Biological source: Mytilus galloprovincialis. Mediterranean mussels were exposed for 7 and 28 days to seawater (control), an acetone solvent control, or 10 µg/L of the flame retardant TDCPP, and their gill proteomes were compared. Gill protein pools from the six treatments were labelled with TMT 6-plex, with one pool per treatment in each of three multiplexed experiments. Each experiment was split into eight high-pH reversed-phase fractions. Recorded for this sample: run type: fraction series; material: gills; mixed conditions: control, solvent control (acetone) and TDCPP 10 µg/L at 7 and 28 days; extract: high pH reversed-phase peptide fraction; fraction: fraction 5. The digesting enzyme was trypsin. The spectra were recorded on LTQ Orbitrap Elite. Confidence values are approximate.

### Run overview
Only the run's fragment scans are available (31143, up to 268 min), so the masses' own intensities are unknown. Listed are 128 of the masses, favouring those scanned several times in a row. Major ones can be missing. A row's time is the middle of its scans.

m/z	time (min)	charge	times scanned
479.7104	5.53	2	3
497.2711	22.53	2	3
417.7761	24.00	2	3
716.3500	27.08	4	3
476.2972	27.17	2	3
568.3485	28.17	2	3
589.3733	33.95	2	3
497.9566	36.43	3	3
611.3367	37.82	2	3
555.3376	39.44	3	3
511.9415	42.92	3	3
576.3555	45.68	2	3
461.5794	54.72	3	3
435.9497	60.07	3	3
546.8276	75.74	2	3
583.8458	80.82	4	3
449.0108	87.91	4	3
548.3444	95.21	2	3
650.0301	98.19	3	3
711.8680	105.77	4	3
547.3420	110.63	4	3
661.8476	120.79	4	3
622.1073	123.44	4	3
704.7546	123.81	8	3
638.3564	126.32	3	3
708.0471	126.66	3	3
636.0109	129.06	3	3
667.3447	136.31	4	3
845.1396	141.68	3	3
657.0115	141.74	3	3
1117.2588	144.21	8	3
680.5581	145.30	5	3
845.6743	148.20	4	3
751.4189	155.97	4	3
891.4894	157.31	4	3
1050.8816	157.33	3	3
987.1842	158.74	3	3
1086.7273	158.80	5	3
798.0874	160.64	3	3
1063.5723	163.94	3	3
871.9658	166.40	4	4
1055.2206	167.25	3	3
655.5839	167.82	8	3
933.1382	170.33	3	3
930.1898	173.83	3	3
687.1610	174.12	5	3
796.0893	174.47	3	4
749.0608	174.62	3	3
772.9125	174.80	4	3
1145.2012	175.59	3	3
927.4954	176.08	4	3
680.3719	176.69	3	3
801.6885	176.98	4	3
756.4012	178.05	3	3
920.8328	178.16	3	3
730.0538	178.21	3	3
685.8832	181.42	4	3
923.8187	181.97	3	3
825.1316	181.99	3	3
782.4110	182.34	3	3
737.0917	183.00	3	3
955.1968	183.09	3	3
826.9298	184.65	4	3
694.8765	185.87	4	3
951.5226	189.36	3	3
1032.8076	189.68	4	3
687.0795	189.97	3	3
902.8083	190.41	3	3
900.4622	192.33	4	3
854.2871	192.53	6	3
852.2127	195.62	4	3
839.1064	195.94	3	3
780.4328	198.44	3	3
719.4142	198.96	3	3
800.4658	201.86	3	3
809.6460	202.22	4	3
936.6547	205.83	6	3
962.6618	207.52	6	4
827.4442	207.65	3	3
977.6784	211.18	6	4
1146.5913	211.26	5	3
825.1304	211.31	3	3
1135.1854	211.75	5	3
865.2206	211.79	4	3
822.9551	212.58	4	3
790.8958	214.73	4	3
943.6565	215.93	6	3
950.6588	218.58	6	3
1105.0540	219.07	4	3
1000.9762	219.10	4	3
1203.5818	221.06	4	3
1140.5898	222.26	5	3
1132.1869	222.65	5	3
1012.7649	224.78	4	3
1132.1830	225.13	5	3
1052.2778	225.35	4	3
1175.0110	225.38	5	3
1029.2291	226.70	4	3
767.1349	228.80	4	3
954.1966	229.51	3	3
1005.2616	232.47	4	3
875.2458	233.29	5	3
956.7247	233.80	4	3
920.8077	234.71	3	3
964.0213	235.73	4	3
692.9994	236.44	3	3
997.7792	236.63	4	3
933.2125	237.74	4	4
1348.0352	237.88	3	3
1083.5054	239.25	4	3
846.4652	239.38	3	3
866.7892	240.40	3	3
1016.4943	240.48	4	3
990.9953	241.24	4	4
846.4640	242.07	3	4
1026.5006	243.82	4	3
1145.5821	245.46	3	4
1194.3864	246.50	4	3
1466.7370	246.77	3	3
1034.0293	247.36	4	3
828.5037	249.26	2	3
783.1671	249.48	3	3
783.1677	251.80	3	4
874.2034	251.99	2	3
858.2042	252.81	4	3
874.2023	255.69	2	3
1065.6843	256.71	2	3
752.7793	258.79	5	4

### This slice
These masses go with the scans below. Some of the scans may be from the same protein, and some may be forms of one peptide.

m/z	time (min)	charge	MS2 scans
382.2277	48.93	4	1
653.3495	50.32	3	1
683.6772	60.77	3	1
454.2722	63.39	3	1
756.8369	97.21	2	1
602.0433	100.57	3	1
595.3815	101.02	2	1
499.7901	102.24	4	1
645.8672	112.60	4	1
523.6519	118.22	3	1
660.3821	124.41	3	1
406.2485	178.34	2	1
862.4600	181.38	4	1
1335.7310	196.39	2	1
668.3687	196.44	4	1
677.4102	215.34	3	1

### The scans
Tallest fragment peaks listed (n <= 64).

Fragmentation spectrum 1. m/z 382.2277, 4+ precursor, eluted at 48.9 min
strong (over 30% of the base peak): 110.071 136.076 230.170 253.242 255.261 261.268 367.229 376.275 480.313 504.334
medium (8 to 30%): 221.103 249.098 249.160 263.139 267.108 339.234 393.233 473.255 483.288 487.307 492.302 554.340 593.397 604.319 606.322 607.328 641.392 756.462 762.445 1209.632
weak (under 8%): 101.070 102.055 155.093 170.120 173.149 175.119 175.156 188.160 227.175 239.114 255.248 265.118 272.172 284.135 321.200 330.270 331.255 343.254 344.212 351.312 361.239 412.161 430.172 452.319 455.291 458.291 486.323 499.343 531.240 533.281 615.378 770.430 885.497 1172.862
Likeliest peptide: [TMT6plex]-HLLYEHQK[TMT6plex] (99%)
Protein: Dynein regulatory complex subunit 4 (MGAL_10B047056, A0A8B6FMQ5)
Annotation: [(376.28, "y1"), (504.33, "y2"), (641.39, "y3"), (321.20, "y3 2+"), (770.43, "y4"), (367.23, "b1"), (480.31, "b2"), (593.40, "b3"), (756.46, "b4"), (885.50, "b5"), (486.32, "y2-H2O"), (487.31, "y2-NH3"), (339.23, "a1"), (452.32, "a2"), (227.18, "internal LL"), (239.11, "internal EH-CO"), (249.10, "internal EH-H2O"), (267.11, "internal EH"), (412.16, "internal YEH-H2O"), (430.17, "internal YEH"), (101.07, "immonium Q"), (102.06, "immonium E"), (110.07, "immonium H"), (136.08, "immonium Y"), (230.17, "whole tag")]

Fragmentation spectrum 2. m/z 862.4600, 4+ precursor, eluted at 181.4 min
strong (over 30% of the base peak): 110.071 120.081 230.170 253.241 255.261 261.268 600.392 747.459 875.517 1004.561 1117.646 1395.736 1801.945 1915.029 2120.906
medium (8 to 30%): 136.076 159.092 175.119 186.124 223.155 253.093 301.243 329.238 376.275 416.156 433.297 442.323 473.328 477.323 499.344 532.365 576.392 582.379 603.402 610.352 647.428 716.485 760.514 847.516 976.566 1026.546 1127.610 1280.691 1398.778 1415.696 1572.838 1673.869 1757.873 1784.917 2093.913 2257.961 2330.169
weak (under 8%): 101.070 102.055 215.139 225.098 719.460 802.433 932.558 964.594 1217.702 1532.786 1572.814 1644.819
Likeliest peptide: [TMT6plex]-VLGTFQEIYDHIQTPEEERGDLAVTK[TMT6plex] (99%)
Protein: Solute carrier family 8 (Sodium/calcium exchanger) (MGAL_10B082457, A0A8B6D9R4)
Annotation: [(376.28, "y1"), (477.32, "y2"), (576.39, "y3"), (647.43, "y4"), (760.51, "y5"), (932.56, "y7"), (1217.70, "y9"), (1572.84, "y12"), (1801.95, "y14"), (1915.03, "y15"), (1026.55, "y16 2+"), (2330.17, "y18"), (329.24, "b1"), (442.32, "b2"), (499.34, "b3"), (600.39, "b4"), (747.46, "b5"), (875.52, "b6"), (1004.56, "b7"), (1117.65, "b8"), (1395.74, "b10"), (1532.79, "b11"), (1784.92, "y14-NH3"), (1415.70, "y22-NH3 2+"), (582.38, "b4-H2O"), (301.24, "a1"), (719.46, "a5"), (976.57, "a7"), (225.10, "internal DH-CO"), (253.09, "internal DH"), (416.16, "internal YDH"), (101.07, "immonium Q"), (102.06, "immonium E"), (110.07, "immonium H"), (120.08, "immonium F"), (136.08, "immonium Y"), (230.17, "whole tag")]

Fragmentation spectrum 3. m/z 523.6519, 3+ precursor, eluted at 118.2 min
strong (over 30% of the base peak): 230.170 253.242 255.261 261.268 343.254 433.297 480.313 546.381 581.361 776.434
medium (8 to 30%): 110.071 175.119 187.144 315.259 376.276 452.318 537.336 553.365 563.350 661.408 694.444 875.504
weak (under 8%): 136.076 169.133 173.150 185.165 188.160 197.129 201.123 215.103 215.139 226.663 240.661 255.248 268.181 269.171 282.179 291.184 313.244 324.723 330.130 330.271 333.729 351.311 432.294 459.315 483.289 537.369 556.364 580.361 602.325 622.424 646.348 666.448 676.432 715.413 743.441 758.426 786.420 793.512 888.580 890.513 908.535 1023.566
Likeliest peptide: [TMT6plex]-LHTIVDDIGK[TMT6plex] (99%)
Protein: Large ribosomal subunit protein bL12m (MGAL_10B083196, A0A8B6DAJ6)
Annotation: [(376.28, "y1"), (433.30, "y2"), (546.38, "y3"), (661.41, "y4"), (776.43, "y5"), (875.50, "y6"), (343.25, "b1"), (480.31, "b2"), (240.66, "b2 2+"), (581.36, "b3"), (291.18, "b3 2+"), (694.44, "b4"), (793.51, "b5"), (908.54, "b6"), (1023.57, "b7"), (758.43, "y5-H2O"), (563.35, "b3-H2O"), (282.18, "b3-H2O 2+"), (676.43, "b4-H2O"), (315.26, "a1"), (452.32, "a2"), (553.37, "a3"), (666.45, "a4"), (187.14, "internal TI-CO"), (197.13, "internal TI-H2O"), (215.10, "internal VD"), (215.14, "internal TI"), (330.13, "internal VDD"), (110.07, "immonium H"), (230.17, "whole tag")]

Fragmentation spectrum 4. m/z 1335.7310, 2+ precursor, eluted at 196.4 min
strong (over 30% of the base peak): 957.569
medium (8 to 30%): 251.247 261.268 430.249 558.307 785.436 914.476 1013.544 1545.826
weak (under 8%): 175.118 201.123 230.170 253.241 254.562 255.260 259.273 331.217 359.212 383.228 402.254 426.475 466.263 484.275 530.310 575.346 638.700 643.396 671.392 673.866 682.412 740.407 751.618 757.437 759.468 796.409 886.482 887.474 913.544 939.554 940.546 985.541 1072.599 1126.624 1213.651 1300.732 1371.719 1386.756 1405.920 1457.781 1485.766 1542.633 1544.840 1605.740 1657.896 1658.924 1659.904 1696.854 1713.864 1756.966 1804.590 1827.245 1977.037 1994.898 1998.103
Likeliest peptide: [TMT6plex]-EAQLNEVLSASNLDPTALTVVTR (99%)
Protein: Dynein regulatory complex subunit 4 (MGAL_10B047056, A0A8B6FMQ5)
Annotation: [(175.12, "y1"), (575.35, "y5"), (759.47, "y7"), (957.57, "y9"), (1072.60, "y10"), (1386.76, "y13"), (1457.78, "y14"), (1544.84, "y15"), (1657.90, "y16"), (1756.97, "y17"), (359.21, "b1"), (430.25, "b2"), (558.31, "b3"), (671.39, "b4"), (785.44, "b5"), (914.48, "b6"), (1013.54, "b7"), (1126.62, "b8"), (1213.65, "b9"), (1371.72, "b11"), (1485.77, "b12"), (1713.86, "b14"), (939.55, "y9-H2O"), (940.55, "y9-NH3"), (1696.85, "b14-NH3"), (331.22, "a1"), (402.25, "a2"), (530.31, "a3"), (643.40, "a4"), (757.44, "a5"), (886.48, "a6"), (985.54, "a7"), (201.12, "internal LS"), (383.23, "internal PTAL"), (484.28, "internal PTALT"), (230.17, "whole tag")]

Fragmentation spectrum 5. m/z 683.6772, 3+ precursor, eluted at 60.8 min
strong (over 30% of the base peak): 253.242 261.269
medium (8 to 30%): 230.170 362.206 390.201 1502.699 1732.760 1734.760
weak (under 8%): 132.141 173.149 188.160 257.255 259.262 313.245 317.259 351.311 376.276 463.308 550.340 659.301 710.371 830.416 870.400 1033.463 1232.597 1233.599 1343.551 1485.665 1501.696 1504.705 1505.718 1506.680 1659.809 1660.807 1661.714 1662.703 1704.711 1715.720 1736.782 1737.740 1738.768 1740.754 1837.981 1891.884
Likeliest peptide: [TMT6plex]-C[Carbamidomethyl]PGDK[TMT6plex]YC[Carbamidomethyl]C[Carbamidomethyl]SSK[TMT6plex] (99%)
Protein: Uncharacterized protein (MGAL_10B077385, A0A8B6BXB2)
Annotation: [(376.28, "y1"), (463.31, "y2"), (550.34, "y3"), (710.37, "y4"), (870.40, "y5"), (1033.46, "y6"), (830.42, "y10 2+"), (390.20, "b1"), (659.30, "b4"), (362.21, "a1"), (230.17, "whole tag")]

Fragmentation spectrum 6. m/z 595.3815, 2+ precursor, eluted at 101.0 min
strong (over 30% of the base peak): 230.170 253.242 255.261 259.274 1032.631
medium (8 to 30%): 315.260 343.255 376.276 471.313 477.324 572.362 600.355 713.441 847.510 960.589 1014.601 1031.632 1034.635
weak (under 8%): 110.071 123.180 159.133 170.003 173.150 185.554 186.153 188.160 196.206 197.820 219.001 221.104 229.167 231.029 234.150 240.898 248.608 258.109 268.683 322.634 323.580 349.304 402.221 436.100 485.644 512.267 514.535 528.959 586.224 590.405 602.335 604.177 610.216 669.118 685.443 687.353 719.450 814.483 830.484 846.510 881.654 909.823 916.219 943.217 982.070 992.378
Likeliest peptide: none found

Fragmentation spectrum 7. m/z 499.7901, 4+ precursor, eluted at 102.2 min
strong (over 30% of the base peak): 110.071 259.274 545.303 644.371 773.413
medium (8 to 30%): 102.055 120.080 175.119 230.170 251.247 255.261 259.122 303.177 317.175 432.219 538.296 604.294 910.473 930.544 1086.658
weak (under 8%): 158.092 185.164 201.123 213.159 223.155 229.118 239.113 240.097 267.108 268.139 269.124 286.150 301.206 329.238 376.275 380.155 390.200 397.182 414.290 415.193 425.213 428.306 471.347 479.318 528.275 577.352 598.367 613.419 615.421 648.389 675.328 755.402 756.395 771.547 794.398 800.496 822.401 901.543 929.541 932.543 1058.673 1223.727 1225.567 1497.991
Likeliest peptide: [TMT6plex]-ALK[TMT6plex]WEHEVLEQR (99%)
Protein: Dynein regulatory complex subunit 4 (MGAL_10B047056, A0A8B6FMQ5)
Annotation: [(175.12, "y1"), (303.18, "y2"), (432.22, "y3"), (545.30, "y4"), (644.37, "y5"), (773.41, "y6"), (910.47, "y7"), (301.21, "b1"), (414.29, "b2"), (771.55, "b3"), (479.32, "b4 2+"), (1223.73, "b6"), (158.09, "y1-NH3"), (286.15, "y2-NH3"), (415.19, "y3-NH3"), (528.28, "y4-NH3"), (755.40, "y6-H2O"), (604.29, "y9-H2O 2+"), (185.16, "internal VL-CO"), (201.12, "internal EV-CO"), (213.16, "internal VL"), (229.12, "internal EV"), (239.11, "internal EH-CO"), (267.11, "internal EH"), (471.35, "internal LK[TMT6plex]"), (102.06, "immonium E"), (110.07, "immonium H"), (230.17, "whole tag")]

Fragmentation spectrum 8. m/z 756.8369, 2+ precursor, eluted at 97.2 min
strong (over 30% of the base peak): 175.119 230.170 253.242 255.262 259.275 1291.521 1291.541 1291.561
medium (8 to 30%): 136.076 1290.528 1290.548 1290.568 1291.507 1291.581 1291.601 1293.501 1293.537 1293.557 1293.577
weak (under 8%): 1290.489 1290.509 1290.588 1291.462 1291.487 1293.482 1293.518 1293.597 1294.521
Likeliest peptide: unidentified

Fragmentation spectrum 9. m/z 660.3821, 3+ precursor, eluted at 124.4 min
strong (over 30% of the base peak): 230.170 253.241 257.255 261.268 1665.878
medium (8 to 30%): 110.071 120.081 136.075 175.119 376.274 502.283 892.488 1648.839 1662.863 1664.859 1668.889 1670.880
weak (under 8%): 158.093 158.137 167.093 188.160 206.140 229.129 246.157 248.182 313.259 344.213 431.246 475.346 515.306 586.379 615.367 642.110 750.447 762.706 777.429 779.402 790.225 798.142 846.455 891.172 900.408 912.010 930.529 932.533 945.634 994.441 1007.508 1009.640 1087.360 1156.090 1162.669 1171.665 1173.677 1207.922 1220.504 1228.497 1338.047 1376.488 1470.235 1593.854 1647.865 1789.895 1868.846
Likeliest peptide: [TMT6plex]-NSAIK[TMT6plex]DLQYELAR (90%)
Protein: Dynein regulatory complex subunit 4 (MGAL_10B047056, A0A8B6FMQ5)
Annotation: [(175.12, "y1"), (246.16, "y2"), (779.40, "y6"), (892.49, "y7"), (1007.51, "y8"), (344.21, "b1"), (431.25, "b2"), (502.28, "b3"), (615.37, "b4"), (158.09, "y1-NH3"), (229.13, "y2-NH3"), (136.08, "immonium Y"), (230.17, "whole tag")]

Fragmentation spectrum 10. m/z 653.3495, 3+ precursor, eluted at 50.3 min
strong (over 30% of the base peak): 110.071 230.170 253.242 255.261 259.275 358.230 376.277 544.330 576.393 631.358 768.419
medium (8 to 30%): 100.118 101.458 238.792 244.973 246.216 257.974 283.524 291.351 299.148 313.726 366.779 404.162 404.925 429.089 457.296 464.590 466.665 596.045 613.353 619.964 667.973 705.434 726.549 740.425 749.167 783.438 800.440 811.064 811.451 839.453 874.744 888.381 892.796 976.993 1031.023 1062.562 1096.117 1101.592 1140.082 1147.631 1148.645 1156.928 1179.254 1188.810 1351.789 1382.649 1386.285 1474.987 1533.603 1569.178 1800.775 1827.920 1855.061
Likeliest peptide: [TMT6plex]-QVSSHQDGGQESLK[TMT6plex] (99%)
Protein: Golgin subfamily A member 2 (MGAL_10B043196, A0A8B6ECM3)
Annotation: [(376.28, "y1"), (576.39, "y3"), (705.43, "y4"), (1062.56, "y8"), (358.23, "b1"), (457.30, "b2"), (544.33, "b3"), (631.36, "b4"), (768.42, "b5"), (1382.65, "b11"), (613.35, "b4-H2O"), (740.43, "a5"), (110.07, "immonium H"), (230.17, "whole tag")]

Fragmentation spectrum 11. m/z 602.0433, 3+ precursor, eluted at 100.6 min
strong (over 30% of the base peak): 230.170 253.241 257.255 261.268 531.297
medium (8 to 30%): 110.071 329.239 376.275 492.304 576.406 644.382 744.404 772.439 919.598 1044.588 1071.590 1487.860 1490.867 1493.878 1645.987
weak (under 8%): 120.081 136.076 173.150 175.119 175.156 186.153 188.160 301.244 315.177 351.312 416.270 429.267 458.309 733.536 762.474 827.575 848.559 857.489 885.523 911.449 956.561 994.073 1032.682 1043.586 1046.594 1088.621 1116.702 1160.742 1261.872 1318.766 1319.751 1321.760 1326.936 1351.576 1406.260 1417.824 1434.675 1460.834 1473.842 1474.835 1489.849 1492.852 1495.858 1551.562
Likeliest peptide: [TMT6plex]-VSDIQIADK[TMT6plex]K[TMT6plex] (99%)
Protein: NF-kappa-B inhibitor zeta (MGAL_10B036012, A0A8B6CK78)
Annotation: [(376.28, "y1"), (733.54, "y2"), (848.56, "y3"), (919.60, "y4"), (1032.68, "y5"), (1160.74, "y6"), (329.24, "b1"), (416.27, "b2"), (531.30, "b3"), (644.38, "b4"), (772.44, "b5"), (885.52, "b6"), (956.56, "b7"), (1071.59, "b8"), (301.24, "a1"), (230.17, "whole tag")]

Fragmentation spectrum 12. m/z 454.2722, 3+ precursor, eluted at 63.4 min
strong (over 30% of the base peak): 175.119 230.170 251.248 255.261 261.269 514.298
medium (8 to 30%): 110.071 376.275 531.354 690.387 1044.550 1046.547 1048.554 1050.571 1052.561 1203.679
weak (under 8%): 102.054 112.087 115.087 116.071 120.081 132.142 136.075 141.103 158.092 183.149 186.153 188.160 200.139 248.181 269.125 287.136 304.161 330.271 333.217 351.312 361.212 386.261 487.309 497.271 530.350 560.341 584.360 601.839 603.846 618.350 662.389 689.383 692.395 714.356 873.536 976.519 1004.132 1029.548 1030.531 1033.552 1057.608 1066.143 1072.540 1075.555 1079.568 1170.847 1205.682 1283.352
Likeliest peptide: [TMT6plex]-MK[TMT6plex]EPLER (70%); else something unlisted (30%)
Protein: Dynein regulatory complex subunit 4 (MGAL_10B047056, A0A8B6FMQ5), if the peptide is right
Annotation: [(175.12, "y1"), (304.16, "y2"), (514.30, "y4"), (361.21, "b1"), (158.09, "y1-NH3"), (287.14, "y2-NH3"), (497.27, "y4-NH3"), (333.22, "a1"), (102.05, "immonium E"), (112.09, "immonium R-NH3"), (230.17, "whole tag")]

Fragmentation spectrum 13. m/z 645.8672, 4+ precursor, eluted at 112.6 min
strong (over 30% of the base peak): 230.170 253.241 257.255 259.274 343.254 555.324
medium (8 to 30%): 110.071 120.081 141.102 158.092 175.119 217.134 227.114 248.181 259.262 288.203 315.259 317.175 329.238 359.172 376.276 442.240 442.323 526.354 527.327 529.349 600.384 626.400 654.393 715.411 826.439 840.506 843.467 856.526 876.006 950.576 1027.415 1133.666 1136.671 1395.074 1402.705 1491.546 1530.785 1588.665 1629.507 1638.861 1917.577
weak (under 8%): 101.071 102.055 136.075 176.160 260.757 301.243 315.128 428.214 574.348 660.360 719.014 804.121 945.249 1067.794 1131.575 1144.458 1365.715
Likeliest peptide: SRPTIVPAK[TMT6plex]PFNAEQDAQILR (90%)
Protein: Annexin (MGAL_10B046740, A0A8B6HK48)
Annotation: [(175.12, "y1"), (288.20, "y2"), (529.35, "y4"), (600.38, "y5"), (715.41, "y6"), (843.47, "y7"), (442.24, "b4"), (555.32, "b5"), (654.39, "b6"), (158.09, "y1-NH3"), (826.44, "y7-NH3"), (227.11, "b2-NH3"), (527.33, "a5"), (626.40, "a6"), (315.13, "internal NAE"), (359.17, "internal PFN"), (428.21, "internal DAQI"), (526.35, "internal PAK[TMT6plex]"), (101.07, "immonium Q"), (102.06, "immonium E"), (120.08, "immonium F"), (230.17, "whole tag")]

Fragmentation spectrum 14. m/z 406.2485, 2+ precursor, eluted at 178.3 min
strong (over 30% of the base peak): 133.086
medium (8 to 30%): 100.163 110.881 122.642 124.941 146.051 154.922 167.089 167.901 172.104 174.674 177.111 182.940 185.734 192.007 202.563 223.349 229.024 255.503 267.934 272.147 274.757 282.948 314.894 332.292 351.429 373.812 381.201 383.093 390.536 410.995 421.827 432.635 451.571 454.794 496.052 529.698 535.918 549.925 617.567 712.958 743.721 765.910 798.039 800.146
Likeliest peptide: unassigned

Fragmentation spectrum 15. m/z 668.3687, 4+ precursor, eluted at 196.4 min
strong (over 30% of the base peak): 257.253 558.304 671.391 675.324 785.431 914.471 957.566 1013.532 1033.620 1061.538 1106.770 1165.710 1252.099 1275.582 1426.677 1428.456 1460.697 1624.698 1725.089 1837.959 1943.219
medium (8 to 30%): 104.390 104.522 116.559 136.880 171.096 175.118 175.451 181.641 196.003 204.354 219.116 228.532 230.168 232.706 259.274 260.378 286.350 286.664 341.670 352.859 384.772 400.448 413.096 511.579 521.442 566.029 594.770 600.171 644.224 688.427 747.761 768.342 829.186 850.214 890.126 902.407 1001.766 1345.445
The same neutral mass as scan 4, at another charge and at about the same time. Shared peaks include scan 4's b3, b4, b5, b6, b7, y1 and y9.
Likeliest peptide: [TMT6plex]-EAQLNEVLSASNLDPTALTVVTR (90%)
Protein: Dynein regulatory complex subunit 4 (MGAL_10B047056, A0A8B6FMQ5)
Annotation: [(175.12, "y1"), (688.43, "y6"), (957.57, "y9"), (558.30, "b3"), (671.39, "b4"), (785.43, "b5"), (914.47, "b6"), (1013.53, "b7"), (230.17, "whole tag")]

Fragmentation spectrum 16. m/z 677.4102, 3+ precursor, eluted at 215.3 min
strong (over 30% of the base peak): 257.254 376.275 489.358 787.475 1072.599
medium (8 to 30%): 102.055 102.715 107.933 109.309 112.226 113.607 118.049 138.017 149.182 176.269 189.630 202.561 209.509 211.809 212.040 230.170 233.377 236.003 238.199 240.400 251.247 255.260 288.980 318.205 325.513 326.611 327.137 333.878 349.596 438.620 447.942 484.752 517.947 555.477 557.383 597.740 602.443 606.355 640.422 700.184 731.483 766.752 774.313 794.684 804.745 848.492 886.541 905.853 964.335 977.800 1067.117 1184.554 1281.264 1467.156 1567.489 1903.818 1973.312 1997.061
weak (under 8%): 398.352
Likeliest peptide: [TMT6plex]-LTLTEVADLNELLK[TMT6plex] (99%)
Protein: Large ribosomal subunit protein bL12m (MGAL_10B083196, A0A8B6DAJ6)
Annotation: [(376.28, "y1"), (489.36, "y2"), (602.44, "y3"), (731.48, "y4"), (557.38, "b3"), (787.48, "b5"), (886.54, "b6"), (1072.60, "b8"), (640.42, "b4-H2O"), (102.06, "immonium E"), (230.17, "whole tag")]

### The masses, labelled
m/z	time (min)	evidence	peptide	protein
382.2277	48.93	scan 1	[TMT6plex]-HLLYEHQK[TMT6plex]	Dynein regulatory complex subunit 4 (A0A8B6FMQ5)
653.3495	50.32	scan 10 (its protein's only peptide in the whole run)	[TMT6plex]-QVSSHQDGGQESLK[TMT6plex]	Golgin subfamily A member 2 (A0A8B6ECM3) (rests on one peptide)
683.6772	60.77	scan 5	[TMT6plex]-C[Carbamidomethyl]PGDK[TMT6plex]YC[Carbamidomethyl]C[Carbamidomethyl]SSK[TMT6plex]	Uncharacterized protein (A0A8B6BXB2)
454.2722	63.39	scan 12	[TMT6plex]-MK[TMT6plex]EPLER (uncertain)	Dynein regulatory complex subunit 4 (A0A8B6FMQ5), if the peptide is right
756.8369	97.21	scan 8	not assigned	-
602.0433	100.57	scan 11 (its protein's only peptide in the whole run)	[TMT6plex]-VSDIQIADK[TMT6plex]K[TMT6plex]	NF-kappa-B inhibitor zeta (A0A8B6CK78) (rests on one peptide)
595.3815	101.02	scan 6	not assigned	-
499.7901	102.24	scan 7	[TMT6plex]-ALK[TMT6plex]WEHEVLEQR	Dynein regulatory complex subunit 4 (A0A8B6FMQ5)
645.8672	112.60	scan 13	SRPTIVPAK[TMT6plex]PFNAEQDAQILR	Annexin (A0A8B6HK48)
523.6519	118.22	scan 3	[TMT6plex]-LHTIVDDIGK[TMT6plex]	Large ribosomal subunit protein bL12m (A0A8B6DAJ6)
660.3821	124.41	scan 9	[TMT6plex]-NSAIK[TMT6plex]DLQYELAR	Dynein regulatory complex subunit 4 (A0A8B6FMQ5)
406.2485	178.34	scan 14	not assigned	-
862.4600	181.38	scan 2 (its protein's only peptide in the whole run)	[TMT6plex]-VLGTFQEIYDHIQTPEEERGDLAVTK[TMT6plex]	Solute carrier family 8 (Sodium/calcium exchanger) (A0A8B6D9R4) (rests on one peptide)
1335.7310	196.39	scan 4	[TMT6plex]-EAQLNEVLSASNLDPTALTVVTR	Dynein regulatory complex subunit 4 (A0A8B6FMQ5)
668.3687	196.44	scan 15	[TMT6plex]-EAQLNEVLSASNLDPTALTVVTR	Dynein regulatory complex subunit 4 (A0A8B6FMQ5)
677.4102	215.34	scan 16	[TMT6plex]-LTLTEVADLNELLK[TMT6plex]	Large ribosomal subunit protein bL12m (A0A8B6DAJ6)

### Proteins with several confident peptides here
- Scans 1, 4, 7, 9 and 15: 4 peptides of Dynein regulatory complex subunit 4 (MGAL_10B047056, A0A8B6FMQ5). These scans cover residues 395-402, 614-625, 673-695 and 705-717 of its 769 residues. Scan 12 may belong here too.
- Scans 3 and 16: 2 peptides of Large ribosomal subunit protein bL12m (MGAL_10B083196, A0A8B6DAJ6). These scans cover residues 57-80 of its 185 residues.